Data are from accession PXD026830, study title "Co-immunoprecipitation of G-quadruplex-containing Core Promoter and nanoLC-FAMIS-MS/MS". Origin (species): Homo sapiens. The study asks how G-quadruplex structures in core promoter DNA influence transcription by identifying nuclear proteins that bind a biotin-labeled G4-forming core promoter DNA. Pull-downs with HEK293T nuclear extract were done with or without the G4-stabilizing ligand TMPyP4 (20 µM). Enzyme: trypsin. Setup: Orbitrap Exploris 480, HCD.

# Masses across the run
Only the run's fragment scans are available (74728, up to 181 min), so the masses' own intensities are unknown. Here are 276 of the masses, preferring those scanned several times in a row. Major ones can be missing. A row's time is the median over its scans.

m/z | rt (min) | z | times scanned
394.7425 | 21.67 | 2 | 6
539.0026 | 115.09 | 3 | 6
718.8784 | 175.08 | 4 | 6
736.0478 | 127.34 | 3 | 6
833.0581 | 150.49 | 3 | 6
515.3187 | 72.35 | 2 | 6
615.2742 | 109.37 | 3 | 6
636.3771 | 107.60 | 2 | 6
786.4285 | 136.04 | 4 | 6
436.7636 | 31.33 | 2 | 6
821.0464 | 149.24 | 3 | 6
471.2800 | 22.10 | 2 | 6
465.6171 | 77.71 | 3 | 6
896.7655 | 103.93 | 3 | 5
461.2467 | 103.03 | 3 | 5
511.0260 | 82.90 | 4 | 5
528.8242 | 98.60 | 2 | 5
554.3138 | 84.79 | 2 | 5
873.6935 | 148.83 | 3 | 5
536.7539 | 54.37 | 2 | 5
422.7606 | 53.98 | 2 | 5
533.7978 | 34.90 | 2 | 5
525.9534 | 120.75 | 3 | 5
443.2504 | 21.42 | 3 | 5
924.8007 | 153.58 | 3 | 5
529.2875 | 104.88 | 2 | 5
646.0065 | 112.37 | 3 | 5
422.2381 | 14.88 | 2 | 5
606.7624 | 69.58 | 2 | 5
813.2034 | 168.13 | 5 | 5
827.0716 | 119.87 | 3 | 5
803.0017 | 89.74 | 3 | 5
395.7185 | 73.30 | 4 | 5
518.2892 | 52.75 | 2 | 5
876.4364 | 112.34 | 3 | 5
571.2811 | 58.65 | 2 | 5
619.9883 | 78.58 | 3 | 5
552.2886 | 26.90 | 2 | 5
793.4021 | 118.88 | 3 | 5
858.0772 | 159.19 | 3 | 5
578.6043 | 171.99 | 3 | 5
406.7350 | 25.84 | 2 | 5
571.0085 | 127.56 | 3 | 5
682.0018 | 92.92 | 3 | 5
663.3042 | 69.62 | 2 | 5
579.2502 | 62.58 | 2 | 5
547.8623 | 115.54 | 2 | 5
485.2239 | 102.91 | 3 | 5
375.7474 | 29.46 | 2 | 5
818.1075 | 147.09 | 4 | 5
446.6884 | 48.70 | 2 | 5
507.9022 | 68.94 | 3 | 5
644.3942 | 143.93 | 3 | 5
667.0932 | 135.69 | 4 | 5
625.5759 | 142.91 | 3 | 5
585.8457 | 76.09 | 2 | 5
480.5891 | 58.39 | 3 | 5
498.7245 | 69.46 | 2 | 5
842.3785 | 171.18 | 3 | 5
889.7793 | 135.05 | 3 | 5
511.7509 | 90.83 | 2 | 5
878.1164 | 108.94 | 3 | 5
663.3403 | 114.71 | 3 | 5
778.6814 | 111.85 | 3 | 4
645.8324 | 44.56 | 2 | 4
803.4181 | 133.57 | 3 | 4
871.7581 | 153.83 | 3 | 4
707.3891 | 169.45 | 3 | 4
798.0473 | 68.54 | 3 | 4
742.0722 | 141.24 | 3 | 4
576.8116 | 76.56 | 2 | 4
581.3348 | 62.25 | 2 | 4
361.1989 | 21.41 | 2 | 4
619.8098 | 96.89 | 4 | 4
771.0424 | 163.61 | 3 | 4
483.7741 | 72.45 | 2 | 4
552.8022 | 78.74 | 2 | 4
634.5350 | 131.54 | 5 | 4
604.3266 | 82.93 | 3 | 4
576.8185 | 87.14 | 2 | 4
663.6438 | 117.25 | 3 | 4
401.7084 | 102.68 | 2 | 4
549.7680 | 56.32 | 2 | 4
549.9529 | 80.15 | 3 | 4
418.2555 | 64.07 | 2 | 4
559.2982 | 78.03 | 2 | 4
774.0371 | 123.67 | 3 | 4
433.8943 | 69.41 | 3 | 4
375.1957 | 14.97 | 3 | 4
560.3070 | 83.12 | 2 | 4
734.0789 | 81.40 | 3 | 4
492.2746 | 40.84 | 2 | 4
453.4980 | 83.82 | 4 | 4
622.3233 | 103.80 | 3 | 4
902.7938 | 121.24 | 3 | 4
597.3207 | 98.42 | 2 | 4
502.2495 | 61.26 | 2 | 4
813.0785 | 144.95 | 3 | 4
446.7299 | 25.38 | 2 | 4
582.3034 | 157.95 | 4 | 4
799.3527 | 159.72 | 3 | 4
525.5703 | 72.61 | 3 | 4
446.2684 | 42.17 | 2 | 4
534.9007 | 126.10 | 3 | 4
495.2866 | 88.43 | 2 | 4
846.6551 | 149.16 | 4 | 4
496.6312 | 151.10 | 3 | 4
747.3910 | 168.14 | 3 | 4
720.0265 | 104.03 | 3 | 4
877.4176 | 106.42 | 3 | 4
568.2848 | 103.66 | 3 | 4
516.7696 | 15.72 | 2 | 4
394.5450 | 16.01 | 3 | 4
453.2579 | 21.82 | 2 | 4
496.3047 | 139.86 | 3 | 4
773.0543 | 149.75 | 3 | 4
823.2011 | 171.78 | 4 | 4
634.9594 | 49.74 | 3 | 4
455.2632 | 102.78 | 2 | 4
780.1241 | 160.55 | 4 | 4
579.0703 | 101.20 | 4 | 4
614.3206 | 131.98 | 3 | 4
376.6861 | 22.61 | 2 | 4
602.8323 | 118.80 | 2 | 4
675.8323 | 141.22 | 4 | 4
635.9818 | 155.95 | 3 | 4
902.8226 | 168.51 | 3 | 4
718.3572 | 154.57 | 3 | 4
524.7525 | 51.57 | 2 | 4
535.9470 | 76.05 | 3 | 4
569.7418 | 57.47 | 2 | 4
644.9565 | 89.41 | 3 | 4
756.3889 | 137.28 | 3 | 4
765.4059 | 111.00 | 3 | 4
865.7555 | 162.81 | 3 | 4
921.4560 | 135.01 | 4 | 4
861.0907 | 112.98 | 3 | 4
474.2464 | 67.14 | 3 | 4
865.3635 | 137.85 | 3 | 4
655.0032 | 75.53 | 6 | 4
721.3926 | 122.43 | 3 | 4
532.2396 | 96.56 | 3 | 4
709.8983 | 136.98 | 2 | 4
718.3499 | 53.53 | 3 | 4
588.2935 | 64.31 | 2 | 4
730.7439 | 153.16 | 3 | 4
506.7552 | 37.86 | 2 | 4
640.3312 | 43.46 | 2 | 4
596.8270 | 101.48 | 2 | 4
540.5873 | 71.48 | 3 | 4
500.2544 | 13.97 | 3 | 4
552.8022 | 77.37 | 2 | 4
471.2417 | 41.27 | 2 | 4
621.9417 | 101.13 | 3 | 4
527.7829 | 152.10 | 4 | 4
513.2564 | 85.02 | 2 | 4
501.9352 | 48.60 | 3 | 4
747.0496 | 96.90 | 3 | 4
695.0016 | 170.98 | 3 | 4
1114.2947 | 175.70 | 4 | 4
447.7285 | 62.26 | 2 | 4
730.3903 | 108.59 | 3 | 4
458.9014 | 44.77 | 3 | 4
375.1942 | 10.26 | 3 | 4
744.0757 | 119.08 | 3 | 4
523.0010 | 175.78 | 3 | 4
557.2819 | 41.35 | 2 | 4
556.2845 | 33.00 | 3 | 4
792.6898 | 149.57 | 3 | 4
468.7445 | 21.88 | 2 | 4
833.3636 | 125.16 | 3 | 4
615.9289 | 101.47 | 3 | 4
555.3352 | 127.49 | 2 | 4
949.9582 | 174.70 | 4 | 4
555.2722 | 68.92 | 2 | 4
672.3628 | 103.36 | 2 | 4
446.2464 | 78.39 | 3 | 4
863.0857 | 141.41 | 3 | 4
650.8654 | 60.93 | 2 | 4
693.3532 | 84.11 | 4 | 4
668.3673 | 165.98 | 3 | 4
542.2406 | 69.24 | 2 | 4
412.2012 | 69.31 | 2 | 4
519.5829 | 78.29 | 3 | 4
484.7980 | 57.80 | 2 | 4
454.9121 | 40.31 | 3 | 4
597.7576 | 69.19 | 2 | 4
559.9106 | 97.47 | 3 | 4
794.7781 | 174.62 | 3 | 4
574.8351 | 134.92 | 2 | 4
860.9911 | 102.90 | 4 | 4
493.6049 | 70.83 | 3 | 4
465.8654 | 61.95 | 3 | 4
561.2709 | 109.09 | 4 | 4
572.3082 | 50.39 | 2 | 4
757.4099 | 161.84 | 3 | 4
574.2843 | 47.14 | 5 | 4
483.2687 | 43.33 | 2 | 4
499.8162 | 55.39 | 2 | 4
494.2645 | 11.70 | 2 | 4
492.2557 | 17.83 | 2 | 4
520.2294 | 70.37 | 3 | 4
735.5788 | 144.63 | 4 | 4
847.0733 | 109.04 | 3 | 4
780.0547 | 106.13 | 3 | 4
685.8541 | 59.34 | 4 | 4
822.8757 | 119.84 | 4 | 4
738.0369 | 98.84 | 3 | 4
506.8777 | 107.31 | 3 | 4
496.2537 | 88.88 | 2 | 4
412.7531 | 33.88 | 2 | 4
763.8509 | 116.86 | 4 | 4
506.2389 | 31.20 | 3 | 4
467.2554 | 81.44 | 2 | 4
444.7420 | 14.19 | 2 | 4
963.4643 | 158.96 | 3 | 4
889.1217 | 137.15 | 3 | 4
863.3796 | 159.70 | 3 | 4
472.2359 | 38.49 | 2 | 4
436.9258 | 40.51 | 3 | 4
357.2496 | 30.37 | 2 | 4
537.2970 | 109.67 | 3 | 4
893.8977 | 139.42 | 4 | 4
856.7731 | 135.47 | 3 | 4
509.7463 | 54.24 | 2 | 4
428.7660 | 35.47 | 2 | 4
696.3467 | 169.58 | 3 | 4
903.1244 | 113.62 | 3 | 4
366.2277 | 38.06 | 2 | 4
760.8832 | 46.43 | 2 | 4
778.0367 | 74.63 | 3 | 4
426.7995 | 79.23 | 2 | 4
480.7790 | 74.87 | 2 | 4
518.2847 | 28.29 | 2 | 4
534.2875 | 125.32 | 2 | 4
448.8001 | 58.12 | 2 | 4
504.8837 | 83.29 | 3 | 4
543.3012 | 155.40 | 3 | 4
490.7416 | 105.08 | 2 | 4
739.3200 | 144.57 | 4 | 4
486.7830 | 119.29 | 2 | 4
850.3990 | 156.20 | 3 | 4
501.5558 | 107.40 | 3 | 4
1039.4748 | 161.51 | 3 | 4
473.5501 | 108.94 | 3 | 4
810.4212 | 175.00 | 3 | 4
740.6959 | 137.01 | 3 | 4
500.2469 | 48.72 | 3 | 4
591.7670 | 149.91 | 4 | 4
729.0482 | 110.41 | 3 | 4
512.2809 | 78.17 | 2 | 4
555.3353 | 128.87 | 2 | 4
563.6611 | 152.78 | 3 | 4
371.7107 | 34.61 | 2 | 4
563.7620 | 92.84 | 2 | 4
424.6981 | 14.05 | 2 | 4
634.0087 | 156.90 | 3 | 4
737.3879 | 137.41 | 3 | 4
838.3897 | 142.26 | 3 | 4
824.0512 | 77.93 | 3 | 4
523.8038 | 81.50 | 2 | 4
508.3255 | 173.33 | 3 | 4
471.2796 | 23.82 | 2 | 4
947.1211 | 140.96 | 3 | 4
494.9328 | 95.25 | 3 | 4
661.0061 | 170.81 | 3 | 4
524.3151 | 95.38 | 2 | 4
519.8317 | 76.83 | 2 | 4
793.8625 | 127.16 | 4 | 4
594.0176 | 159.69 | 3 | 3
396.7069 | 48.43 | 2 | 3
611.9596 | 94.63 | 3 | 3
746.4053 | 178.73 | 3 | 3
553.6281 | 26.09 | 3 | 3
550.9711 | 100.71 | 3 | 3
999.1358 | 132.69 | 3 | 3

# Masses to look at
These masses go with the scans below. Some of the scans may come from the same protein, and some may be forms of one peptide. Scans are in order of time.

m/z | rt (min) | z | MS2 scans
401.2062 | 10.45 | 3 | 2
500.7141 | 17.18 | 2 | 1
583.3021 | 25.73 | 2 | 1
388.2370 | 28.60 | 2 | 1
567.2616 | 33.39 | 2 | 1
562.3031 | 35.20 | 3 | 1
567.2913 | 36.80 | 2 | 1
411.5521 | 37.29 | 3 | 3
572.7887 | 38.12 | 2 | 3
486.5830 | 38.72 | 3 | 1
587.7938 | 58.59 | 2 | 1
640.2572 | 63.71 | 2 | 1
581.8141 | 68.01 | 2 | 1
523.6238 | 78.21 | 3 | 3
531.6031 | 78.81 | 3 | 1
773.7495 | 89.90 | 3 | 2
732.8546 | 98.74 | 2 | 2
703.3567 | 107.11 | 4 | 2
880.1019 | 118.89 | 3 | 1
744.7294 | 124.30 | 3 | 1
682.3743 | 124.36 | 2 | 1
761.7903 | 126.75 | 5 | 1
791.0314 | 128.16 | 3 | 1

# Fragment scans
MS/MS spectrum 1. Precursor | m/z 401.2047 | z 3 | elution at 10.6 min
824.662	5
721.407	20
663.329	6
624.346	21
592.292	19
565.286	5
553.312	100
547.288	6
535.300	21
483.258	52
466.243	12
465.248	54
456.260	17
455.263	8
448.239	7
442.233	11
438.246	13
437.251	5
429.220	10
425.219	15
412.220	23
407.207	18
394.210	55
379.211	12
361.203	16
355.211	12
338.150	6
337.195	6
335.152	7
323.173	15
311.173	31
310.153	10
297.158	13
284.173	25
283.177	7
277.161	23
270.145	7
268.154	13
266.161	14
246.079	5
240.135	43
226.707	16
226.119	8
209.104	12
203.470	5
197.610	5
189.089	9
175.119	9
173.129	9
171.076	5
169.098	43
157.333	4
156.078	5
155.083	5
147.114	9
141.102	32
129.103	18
Peak identities:
mz,ion
175.119,y1 +R
335.152,y2 +C[Carbamidomethyl]
448.239,y3 +I
592.292,y5 +GS
663.329,y6 +A
429.220,y8(2+) +PP
442.233,b4
270.145,b5(2+) +P
189.089,a2
Likeliest peptide: SEKPPAGSIC[Carbamidomethyl]R 90%

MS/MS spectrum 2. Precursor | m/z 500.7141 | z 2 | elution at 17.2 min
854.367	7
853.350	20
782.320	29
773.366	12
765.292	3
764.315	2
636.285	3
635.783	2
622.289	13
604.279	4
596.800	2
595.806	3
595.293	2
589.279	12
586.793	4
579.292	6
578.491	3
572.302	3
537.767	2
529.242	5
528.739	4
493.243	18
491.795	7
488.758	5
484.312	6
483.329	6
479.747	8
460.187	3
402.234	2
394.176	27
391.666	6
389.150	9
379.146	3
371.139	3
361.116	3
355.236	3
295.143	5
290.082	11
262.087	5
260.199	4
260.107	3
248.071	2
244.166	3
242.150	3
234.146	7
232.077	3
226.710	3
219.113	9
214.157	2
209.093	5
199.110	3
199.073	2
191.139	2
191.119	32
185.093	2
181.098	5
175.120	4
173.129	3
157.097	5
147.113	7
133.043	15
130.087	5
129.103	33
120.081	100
Peak identities:
mz,ion
147.113,y1 +K
234.146,y2 +S
394.176,y3 +C[Carbamidomethyl]
493.243,y4 +V
622.289,y5 +E
782.320,y6 +C[Carbamidomethyl]
391.666,y6(2+)
853.350,y7 +A
219.113,b2 +FA
379.146,b3 +C[Carbamidomethyl]
129.103,y1-H2O
130.087,y1-NH3
604.279,y5-H2O
764.315,y6-H2O
765.292,y6-NH3
191.119,a2
232.077,int. AC[Carbamidomethyl]
248.071,int. C[Carbamidomethyl]S
260.107,int. VC[Carbamidomethyl]
262.087,int. C[Carbamidomethyl]E-CO
290.082,int. C[Carbamidomethyl]E
371.139,int. C[Carbamidomethyl]EV-H2O
389.150,int. C[Carbamidomethyl]EV
460.187,int. AC[Carbamidomethyl]EV
120.081,imm(F)
133.043,imm(C(cam))
Likeliest peptide: FAC[Carbamidomethyl]EVC[Carbamidomethyl]SK 99%

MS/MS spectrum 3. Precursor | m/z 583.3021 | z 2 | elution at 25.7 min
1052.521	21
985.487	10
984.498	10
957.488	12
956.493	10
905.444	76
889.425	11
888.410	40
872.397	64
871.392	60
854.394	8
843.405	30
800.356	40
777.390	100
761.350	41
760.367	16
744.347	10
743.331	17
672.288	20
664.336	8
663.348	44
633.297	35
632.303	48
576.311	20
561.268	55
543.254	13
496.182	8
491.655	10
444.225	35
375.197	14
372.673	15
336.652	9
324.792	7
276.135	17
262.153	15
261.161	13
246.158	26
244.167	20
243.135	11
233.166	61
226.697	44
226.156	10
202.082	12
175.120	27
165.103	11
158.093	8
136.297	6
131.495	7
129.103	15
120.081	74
Peak identities:
mz,ion
175.120,y1 +R
262.153,y2 +S
576.311,y5 +SNL
663.348,y6 +S
777.390,y7 +N
905.444,y8 +Q
1052.521,y9 +F
261.161,b2 +IF
158.093,y1-NH3
760.367,y7-NH3
444.225,y8-H2O(2+)
233.166,a2
202.082,int. NS
276.135,int. FQ
120.081,imm(F)
Likeliest peptide: IFQNSSNLSR 99%
Looks chimeric with: RQEEEAGALEAGEEAR (3+, m/z 582.27): y2 246.158, b4 543.254, y5 561.268, y6 632.303, y7 761.350, b7 800.356, b8 871.392

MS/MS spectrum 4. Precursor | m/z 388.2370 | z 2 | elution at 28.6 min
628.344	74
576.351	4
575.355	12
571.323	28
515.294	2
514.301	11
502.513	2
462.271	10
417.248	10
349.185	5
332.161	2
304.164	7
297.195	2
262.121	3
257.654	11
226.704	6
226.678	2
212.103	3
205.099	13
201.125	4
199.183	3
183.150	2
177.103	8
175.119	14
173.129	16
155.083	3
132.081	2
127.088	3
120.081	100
Peak identities:
mz,ion
175.119,y1 +R
349.185,y3 +SS
462.271,y4 +L
575.355,y5 +I
201.125,b2 +SL
332.161,y3-NH3
173.129,a2
Likeliest peptide: SLILSSR 95%
Looks chimeric with: FGGPLER (2+, m/z 388.21): b2 205.099, b3 262.121, y2 304.164, y3 417.248, y4 514.301, y5 571.323, y6 628.344

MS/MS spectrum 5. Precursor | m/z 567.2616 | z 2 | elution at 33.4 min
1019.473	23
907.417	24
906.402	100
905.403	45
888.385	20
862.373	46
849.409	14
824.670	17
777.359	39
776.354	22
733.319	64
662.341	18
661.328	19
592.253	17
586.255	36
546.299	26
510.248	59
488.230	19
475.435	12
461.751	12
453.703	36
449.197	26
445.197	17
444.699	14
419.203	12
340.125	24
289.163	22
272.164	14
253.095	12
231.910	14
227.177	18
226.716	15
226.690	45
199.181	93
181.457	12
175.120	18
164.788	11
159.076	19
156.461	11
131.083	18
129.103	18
Peak identities:
mz,ion
175.120,y1 +R
449.197,y3 +NC[Carbamidomethyl]
586.255,y4 +H
733.319,y5 +F
862.373,y6 +E
488.230,y7(2+) +L
159.076,b2 +SA
272.164,b3 +L
131.083,a2
Likeliest peptide: SALEFHNC[Carbamidomethyl]R 99%

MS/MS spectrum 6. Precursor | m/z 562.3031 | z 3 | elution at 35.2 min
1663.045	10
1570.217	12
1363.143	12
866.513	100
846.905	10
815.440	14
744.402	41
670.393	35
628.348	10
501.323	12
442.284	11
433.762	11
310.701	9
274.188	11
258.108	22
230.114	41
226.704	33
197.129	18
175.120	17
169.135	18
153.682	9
Peak identities:
mz,ion
175.120,y1 +R
274.188,y2 +V
501.323,y4 +NL
744.402,y7 +GGE
815.440,y8 +A
628.348,b5
258.108,int. EAG
Likeliest peptide: VKREDLEAGGENLVR 90%

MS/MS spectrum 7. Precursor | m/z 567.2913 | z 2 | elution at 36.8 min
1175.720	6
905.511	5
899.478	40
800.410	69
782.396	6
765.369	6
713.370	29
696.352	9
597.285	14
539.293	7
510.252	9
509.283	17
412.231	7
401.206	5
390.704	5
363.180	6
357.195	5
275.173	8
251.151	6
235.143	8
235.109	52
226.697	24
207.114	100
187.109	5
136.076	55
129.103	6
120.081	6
Peak identities:
mz,ion
275.173,y3 +AGK
412.231,y4 +H
509.283,y5 +P
713.370,y7 +FG
357.195,y7(2+)
800.410,y8 +S
899.478,y9 +V
235.109,b2 +AY
129.103,y1-H2O
187.109,y2-NH3
696.352,y7-NH3
782.396,y8-H2O
207.114,a2
363.180,int. GPHA
120.081,imm(F)
136.076,imm(Y)
Likeliest peptide: AYVSFGPHAGK 99%

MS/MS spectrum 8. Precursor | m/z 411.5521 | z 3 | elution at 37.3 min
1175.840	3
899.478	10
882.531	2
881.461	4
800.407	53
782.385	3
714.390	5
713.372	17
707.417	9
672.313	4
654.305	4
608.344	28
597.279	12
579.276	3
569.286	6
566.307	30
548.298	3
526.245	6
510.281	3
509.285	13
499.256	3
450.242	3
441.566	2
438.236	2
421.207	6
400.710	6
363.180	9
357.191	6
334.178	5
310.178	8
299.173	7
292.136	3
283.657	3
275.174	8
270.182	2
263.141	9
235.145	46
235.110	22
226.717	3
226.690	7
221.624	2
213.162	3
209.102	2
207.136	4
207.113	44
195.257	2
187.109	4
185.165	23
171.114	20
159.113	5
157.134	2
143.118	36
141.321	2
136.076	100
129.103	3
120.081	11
Against scan 7, this peptide measures about 99.07 Da heavier. The peaks in common include that scan's y3, y5, y7, y7(2+), y8 and y9. Moved by the same mass: that scan's b2 to 334.178 (b3 here).
Peak identities:
mz,ion
275.174,y3 +AGK
509.285,y5 +PH
566.307,y6 +G
283.657,y6(2+)
713.372,y7 +F
357.191,y7(2+)
800.407,y8 +S
400.710,y8(2+)
899.478,y9 +V
450.242,y9(2+)
171.114,b2 +VA
334.178,b3 +Y
129.103,y1-H2O
187.109,y2-NH3
881.461,y9-H2O
143.118,a2
207.113,int. AY-CO
209.102,int. HA
235.110,int. AY
235.145,int. YV-CO
263.141,int. YV
363.180,int. GPHA
421.207,int. AYVS
120.081,imm(F)
136.076,imm(Y)
Likeliest peptide: VAYVSFGPHAGK 99%

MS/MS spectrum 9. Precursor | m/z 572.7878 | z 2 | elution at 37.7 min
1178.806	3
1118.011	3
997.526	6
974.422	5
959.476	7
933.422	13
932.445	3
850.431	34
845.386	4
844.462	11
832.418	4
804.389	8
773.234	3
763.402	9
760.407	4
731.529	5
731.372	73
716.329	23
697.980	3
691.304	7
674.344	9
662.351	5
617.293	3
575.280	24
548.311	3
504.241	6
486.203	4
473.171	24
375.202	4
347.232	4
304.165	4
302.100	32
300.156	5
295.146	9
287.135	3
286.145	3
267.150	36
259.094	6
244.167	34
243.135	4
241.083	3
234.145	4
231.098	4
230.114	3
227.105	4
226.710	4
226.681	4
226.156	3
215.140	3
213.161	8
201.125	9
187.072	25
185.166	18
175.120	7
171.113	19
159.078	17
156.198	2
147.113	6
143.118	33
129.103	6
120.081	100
Peak identities:
mz,ion
147.113,y1 +K
234.145,y2 +S
347.232,y3 +L
548.311,y5 +SN
662.351,y6 +N
763.402,y7 +T
850.431,y8 +S
295.146,b2 +FF
129.103,y1-H2O
832.418,y8-H2O
267.150,a2
120.081,imm(F)
Likeliest peptide: FFSTNSNLSK 99%

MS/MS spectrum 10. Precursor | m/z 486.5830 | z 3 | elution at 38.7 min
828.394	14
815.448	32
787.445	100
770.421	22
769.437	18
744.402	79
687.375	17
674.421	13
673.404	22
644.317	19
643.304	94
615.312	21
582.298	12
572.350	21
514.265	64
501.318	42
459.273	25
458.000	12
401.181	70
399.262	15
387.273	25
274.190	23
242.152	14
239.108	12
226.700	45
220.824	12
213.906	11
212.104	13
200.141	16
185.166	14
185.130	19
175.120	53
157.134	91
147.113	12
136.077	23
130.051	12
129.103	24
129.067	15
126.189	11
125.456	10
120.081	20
Compared with scan 6, the neutral mass is about 227.16 Da lighter. Shared peaks include that scan's y1, y2, y4, y7 and y8. Moved by the same mass: scan 6's b5 to 401.181 (b3 here).
Peak identities:
mz,ion
175.120,y1 +R
274.190,y2 +V
387.273,y3 +L
501.318,y4 +N
687.375,y6 +GE
744.402,y7 +G
815.448,y8 +A
401.181,b3 +RED
514.265,b4 +L
643.304,b5 +E
828.394,b8 +AGG
615.312,a5
129.067,int. AG
Likeliest peptide: REDLEAGGENLVR 99%

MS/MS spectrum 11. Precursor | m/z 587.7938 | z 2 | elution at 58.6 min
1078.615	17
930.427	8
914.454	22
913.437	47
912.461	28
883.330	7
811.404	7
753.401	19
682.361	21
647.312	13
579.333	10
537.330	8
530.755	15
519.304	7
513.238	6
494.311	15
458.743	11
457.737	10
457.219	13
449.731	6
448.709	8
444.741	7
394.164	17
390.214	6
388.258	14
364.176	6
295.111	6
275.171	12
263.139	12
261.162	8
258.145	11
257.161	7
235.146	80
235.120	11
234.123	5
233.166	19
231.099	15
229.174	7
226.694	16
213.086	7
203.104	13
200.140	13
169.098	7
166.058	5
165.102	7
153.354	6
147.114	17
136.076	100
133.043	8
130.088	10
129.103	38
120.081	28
Peak identities:
mz,ion
147.114,y1 +K
275.171,y2 +Q
388.258,y3 +L
519.304,y4 +M
682.361,y5 +Y
811.404,y6 +E
912.461,y7 +T
263.139,b2 +YV
129.103,y1-H2O
130.088,y1-NH3
257.161,y2-H2O
258.145,y2-NH3
235.146,a2
394.164,int. TEY
136.076,imm(Y)
Likeliest peptide: YVTEYMLQK 99%

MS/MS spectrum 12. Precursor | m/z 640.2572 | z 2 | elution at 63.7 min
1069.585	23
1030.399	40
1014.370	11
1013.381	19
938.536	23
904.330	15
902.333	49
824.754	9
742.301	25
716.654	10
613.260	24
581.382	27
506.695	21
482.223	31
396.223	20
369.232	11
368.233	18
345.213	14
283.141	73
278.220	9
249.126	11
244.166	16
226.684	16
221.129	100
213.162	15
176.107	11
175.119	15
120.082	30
Peak identities:
mz,ion
175.119,y1 +R
482.223,y3 +C[Carbamidomethyl]F
613.260,y4 +M
742.301,y5 +E
902.333,y6 +C[Carbamidomethyl]
1030.399,y7 +Q
249.126,b2 +TF
1013.381,y7-NH3
506.695,y7-H2O(2+)
221.129,a2
120.082,imm(F)
Likeliest peptide: TFQC[Carbamidomethyl]EMC[Carbamidomethyl]FR at M+1 99%

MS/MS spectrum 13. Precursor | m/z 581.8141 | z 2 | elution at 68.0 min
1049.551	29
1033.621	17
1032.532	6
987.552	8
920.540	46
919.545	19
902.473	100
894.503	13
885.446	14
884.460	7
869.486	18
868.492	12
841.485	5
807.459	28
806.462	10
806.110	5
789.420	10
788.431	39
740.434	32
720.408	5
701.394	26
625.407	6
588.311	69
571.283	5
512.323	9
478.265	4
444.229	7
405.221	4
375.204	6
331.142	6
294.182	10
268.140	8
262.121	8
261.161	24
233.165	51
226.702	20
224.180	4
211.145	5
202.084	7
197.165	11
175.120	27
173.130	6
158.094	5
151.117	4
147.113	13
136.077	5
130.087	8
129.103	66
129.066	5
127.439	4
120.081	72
Peak identities:
mz,ion
175.120,y1 +R
588.311,y5
701.394,y6 +I
788.431,y7 +S
902.473,y8 +N
1049.551,y9 +F
261.161,b2 +IF
375.204,b3 +N
158.094,y1-NH3
571.283,y5-NH3
884.460,y8-H2O
885.446,y8-NH3
444.229,b4-H2O
233.165,a2
202.084,int. NS
262.121,int. FN
120.081,imm(F)
Likeliest peptide: IFNSIGNLER 99%

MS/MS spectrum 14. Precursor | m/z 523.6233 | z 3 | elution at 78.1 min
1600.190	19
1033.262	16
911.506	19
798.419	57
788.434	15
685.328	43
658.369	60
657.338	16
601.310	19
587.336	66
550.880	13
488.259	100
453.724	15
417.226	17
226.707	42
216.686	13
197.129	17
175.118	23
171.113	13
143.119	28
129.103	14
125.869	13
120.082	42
Peak identities:
mz,ion
175.118,y1 +R
417.226,y3 +QN
488.259,y4 +A
587.336,y5 +V
658.369,y6 +A
685.328,b6
798.419,b7 +L
911.506,b8 +L
657.338,a6
143.119,int. AV-CO
171.113,int. AV
120.082,imm(F)
Likeliest peptide: FLHSEALLAVAQNR 99%

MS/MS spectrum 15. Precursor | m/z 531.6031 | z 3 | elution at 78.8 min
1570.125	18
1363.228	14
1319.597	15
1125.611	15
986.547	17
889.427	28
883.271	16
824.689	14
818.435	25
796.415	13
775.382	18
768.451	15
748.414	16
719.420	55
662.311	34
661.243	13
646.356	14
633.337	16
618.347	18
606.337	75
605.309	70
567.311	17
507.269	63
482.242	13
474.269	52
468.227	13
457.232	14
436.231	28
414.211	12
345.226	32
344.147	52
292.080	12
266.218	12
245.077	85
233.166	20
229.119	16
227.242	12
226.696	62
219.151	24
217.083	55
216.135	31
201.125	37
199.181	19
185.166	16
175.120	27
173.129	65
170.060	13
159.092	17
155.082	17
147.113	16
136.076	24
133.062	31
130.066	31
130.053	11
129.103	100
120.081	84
Peak identities:
mz,ion
175.120,y1 +R
345.226,y3 +AV
474.269,y4 +E
605.309,y5 +M
818.435,y7 +NV
662.311,b5
775.382,b6 +I
889.427,b7 +N
1319.597,b11
457.232,y4-NH3
Likeliest peptide: KLMC[Carbamidomethyl]EINVMEAVR 99%

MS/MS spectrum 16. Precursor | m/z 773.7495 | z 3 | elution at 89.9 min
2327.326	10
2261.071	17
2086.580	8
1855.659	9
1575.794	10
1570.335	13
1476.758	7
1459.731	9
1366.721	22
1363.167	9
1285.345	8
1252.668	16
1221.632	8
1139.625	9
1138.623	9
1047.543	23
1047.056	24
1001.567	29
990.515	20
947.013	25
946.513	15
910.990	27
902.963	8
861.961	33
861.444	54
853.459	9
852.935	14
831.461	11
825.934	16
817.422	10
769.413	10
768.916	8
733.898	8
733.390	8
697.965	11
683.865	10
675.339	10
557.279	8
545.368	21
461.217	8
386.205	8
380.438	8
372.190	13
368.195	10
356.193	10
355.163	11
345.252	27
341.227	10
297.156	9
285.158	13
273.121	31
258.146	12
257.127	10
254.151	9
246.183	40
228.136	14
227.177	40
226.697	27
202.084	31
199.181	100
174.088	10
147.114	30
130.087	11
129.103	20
Peak identities: none made
Likeliest peptide: no reliable match

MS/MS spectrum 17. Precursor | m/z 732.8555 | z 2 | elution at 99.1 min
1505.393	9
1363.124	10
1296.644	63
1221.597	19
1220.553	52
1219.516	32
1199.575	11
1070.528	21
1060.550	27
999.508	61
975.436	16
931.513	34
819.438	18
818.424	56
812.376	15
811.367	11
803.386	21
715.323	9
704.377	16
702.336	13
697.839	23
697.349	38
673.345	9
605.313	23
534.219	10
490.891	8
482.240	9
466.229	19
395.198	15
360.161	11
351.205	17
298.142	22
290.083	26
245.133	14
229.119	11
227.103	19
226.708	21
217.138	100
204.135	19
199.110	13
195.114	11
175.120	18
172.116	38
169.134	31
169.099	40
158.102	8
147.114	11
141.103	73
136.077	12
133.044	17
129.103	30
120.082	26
Against scan 15, this peptide measures about 128.09 Da lighter. Shared peaks include scan 15's y1, y5 and y7.
Peak identities:
mz,ion
175.120,y1 +R
605.313,y5
704.377,y6 +V
818.424,y7 +N
931.513,y8 +I
1060.550,y9 +E
245.133,b2 +LM
217.138,a2
360.161,int. VME
133.044,imm(C(cam))
Likeliest peptide: LMC[Carbamidomethyl]EINVMEAVR 99%

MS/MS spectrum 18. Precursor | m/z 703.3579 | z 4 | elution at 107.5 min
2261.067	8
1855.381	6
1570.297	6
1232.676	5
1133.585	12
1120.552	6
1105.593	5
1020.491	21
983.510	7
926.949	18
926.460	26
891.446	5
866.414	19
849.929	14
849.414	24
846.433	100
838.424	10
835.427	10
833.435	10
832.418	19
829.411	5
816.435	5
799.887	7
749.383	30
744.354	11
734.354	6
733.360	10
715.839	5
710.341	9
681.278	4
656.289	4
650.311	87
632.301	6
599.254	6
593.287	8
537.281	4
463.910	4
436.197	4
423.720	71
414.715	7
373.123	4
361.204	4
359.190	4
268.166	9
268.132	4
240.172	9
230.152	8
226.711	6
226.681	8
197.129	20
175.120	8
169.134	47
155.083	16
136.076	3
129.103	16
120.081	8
Peak identities:
mz,ion
175.120,y1 +R
361.204,y2 +W
593.287,y4 +TM
650.311,y5 +G
749.383,y6 +V
846.433,y7 +P
423.720,y7(2+)
230.152,b2 +TK
359.190,b3 +E
733.360,b6 +C[Carbamidomethyl]TI
832.418,b7 +V
715.839,b12(2+)
744.354,b13(2+) +G
849.414,b15(2+) +PI
926.460,b17(2+) +PG
632.301,y5-H2O
829.411,y7-NH3
414.715,y7-H2O(2+)
155.083,int. GP
169.134,int. VP-CO
197.129,int. VP
268.166,int. GPI
436.197,int. PSNH
136.076,imm(Y)
Likeliest peptide: TKEC[Carbamidomethyl]TIVPSNHYGPIPGIPVGTMWR 99%

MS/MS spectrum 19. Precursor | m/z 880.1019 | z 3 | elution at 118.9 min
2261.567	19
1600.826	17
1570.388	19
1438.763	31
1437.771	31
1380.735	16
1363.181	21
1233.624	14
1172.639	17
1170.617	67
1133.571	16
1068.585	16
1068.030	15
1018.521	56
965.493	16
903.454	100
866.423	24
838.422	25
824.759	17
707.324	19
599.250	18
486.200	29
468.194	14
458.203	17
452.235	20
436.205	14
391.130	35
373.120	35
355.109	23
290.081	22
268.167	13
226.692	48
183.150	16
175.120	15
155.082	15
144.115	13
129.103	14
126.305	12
Peak identities:
mz,ion
175.120,y1 +R
707.324,y5
903.454,y7 +PV
452.235,y7(2+)
1170.617,y10 +PGI
1380.735,y12 +PI
1437.771,y13 +G
1600.826,y14 +Y
1018.521,y18(2+)
1068.030,y19(2+) +V
290.081,b2 +EC[Carbamidomethyl]
391.130,b3 +T
373.120,b3-H2O
486.200,b4-H2O
155.082,int. GP
268.167,int. GPI
1438.763,y13+i
Likeliest peptide: EC[Carbamidomethyl]TIVPSNHYGPIPGIPVGTM[Carbamidomethyl]WR 70%

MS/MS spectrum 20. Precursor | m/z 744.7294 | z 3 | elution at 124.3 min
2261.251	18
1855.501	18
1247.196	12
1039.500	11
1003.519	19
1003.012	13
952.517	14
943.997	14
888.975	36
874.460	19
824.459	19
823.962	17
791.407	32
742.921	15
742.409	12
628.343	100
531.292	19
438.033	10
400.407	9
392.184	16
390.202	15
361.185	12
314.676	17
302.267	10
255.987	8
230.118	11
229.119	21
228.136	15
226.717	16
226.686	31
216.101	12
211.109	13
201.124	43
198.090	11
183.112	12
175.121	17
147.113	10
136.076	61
Peak identities:
mz,ion
147.113,y1 +K
390.202,y4 +AGD
742.409,y14(2+)
823.962,y15(2+) +Y
952.517,y17(2+) +QE
1003.012,y18(2+) +T
228.136,b2 +IN
943.997,y17-NH3(2+)
211.109,b2-NH3
392.184,int. YLD
136.076,imm(Y)
824.459,y15(2+)+i
1003.519,y18(2+)+i
Likeliest peptide: INTQEYLDVLGRPMVLAGDK 90%

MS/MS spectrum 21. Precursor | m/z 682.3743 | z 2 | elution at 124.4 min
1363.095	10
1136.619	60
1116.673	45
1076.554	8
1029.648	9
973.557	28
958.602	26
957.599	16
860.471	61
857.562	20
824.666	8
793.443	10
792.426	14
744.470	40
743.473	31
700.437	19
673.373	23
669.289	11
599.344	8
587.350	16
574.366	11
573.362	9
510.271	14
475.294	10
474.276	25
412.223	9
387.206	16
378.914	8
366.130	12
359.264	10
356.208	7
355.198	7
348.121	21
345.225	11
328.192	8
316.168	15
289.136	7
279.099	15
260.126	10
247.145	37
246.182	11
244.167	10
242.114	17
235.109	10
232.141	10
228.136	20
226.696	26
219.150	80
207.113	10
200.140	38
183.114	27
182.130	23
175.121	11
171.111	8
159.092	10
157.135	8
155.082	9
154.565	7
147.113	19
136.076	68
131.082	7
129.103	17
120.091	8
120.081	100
Peak identities:
mz,ion
175.121,y1 +R
232.141,y2 +G
345.225,y3 +I
474.276,y4 +E
587.350,y5 +L
700.437,y6 +L
860.471,y7 +C[Carbamidomethyl]
973.557,y8 +L
1136.619,y9 +Y
228.136,b2 +QV
200.140,a2
673.373,precursor-H2O(2+)
387.206,int. LC[Carbamidomethyl]L
136.076,imm(Y)
Likeliest peptide: QVYLC[Carbamidomethyl]LLEIGR 99%

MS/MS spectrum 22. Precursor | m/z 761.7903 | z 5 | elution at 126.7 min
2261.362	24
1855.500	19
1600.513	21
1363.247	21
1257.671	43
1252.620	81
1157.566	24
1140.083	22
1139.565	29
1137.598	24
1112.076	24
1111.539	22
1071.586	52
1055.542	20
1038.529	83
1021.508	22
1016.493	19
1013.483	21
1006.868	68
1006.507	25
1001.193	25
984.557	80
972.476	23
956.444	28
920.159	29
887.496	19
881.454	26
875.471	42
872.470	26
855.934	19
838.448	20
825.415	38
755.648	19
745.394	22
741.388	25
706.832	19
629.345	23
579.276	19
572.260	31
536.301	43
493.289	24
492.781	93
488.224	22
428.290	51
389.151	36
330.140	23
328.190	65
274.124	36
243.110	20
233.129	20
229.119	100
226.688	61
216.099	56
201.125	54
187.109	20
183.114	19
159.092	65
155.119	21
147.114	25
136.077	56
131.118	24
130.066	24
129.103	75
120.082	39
Peak identities:
mz,ion
147.114,y1 +K
428.290,y4 +PLA
887.496,y8
984.557,y9 +P
492.781,y9(2+)
1071.586,y10 +S
536.301,y10(2+)
1257.671,y11 +W
629.345,y11(2+)
1055.542,y20(2+)
1112.076,y21(2+) +L
229.119,b2 +LD
328.190,b3 +V
129.103,y1-H2O
201.125,a2
330.140,int. SQN
136.077,imm(Y)
159.092,imm(W)
Likeliest peptide: LDVMSQNPYNAVIHLGHSNGTVSLWSPAMKEPLAK 90%

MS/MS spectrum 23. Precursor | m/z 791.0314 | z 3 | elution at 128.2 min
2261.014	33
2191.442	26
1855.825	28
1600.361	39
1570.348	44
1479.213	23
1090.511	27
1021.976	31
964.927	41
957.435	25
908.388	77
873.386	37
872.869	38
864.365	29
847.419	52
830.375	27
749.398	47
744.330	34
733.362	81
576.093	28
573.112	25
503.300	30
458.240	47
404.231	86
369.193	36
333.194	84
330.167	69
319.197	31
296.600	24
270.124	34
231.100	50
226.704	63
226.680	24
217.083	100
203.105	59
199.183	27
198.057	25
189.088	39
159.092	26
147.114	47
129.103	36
Peak identities:
mz,ion
147.114,y1 +K
319.197,y3 +TA
864.365,y8
872.869,y16(2+)
908.388,y17(2+) +A
964.927,y18(2+) +L
217.083,b2 +SE
330.167,b3 +L
129.103,y1-H2O
189.088,a2
Likeliest peptide: SELLLAEEPGFLEGEDGEDTAK, carrying a sodium ion in place of a proton (+21.982 Da) at an undetermined site 40%

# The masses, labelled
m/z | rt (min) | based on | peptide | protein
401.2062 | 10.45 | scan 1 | SEKPPAGSIC[Carbamidomethyl]R | RRP1
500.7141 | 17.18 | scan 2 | FAC[Carbamidomethyl]EVC[Carbamidomethyl]SK | PRDM15
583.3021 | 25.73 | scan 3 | IFQNSSNLSR | PRDM15
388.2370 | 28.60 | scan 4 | SLILSSR | PRDM15 (or a close relative)
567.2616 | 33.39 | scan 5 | SALEFHNC[Carbamidomethyl]R | PRDM15
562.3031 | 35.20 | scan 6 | VKREDLEAGGENLVR | PRDM15
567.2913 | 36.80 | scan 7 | AYVSFGPHAGK | RPL14
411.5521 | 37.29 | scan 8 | VAYVSFGPHAGK | RPL14
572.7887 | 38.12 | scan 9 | FFSTNSNLSK | PRDM15
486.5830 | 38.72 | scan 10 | REDLEAGGENLVR | PRDM15
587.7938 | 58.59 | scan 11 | YVTEYMLQK | PRDM15
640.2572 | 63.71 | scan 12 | TFQC[Carbamidomethyl]EMC[Carbamidomethyl]FR at M+1 | PRDM15
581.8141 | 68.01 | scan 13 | IFNSIGNLER | PRDM15
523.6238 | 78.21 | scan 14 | FLHSEALLAVAQNR | WDR46
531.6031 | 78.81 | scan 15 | KLMC[Carbamidomethyl]EINVMEAVR | WDR46
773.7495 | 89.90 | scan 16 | not assigned | -
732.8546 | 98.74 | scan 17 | LMC[Carbamidomethyl]EINVMEAVR | WDR46
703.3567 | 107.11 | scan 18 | TKEC[Carbamidomethyl]TIVPSNHYGPIPGIPVGTMWR | UHRF1
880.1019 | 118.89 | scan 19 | EC[Carbamidomethyl]TIVPSNHYGPIPGIPVGTM[Carbamidomethyl]WR (uncertain) | UHRF1, if the peptide is right
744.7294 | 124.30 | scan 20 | INTQEYLDVLGRPMVLAGDK | CACNA2D1
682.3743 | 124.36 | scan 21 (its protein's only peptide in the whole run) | QVYLC[Carbamidomethyl]LLEIGR | GAS2L3 (rests on one peptide)
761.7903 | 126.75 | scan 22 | LDVMSQNPYNAVIHLGHSNGTVSLWSPAMKEPLAK | WDR46
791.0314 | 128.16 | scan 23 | SELLLAEEPGFLEGEDGEDTAK plus a sodium ion in place of a proton (+21.982 Da), site not determined (only a guess) | WDR46, if the peptide is right

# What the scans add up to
- Scans 2, 3, 4, 5, 6, 9, 10, 11, 12 and 13: 10 peptides of PR domain zinc finger protein 15 (PRDM15, P57071). These scans cover residues 348-354, 380-389, 446-454, 459-477, 487-494, 516-530, 698-707 and 839-847 of its 1141 residues. 1 of the peptides could also come from a close relative.
- Scans 7 and 8: 2 peptides of Large ribosomal subunit protein eL14 (RPL14, P50914). These scans cover residues 12-23 of its 215 residues.
- Scans 14, 15, 17 and 22: 4 peptides of WD repeat-containing protein 46 (WDR46, O15213). These scans cover residues 228-240, 244-257 and 320-354 of its 610 residues. Scan 23 may belong here too.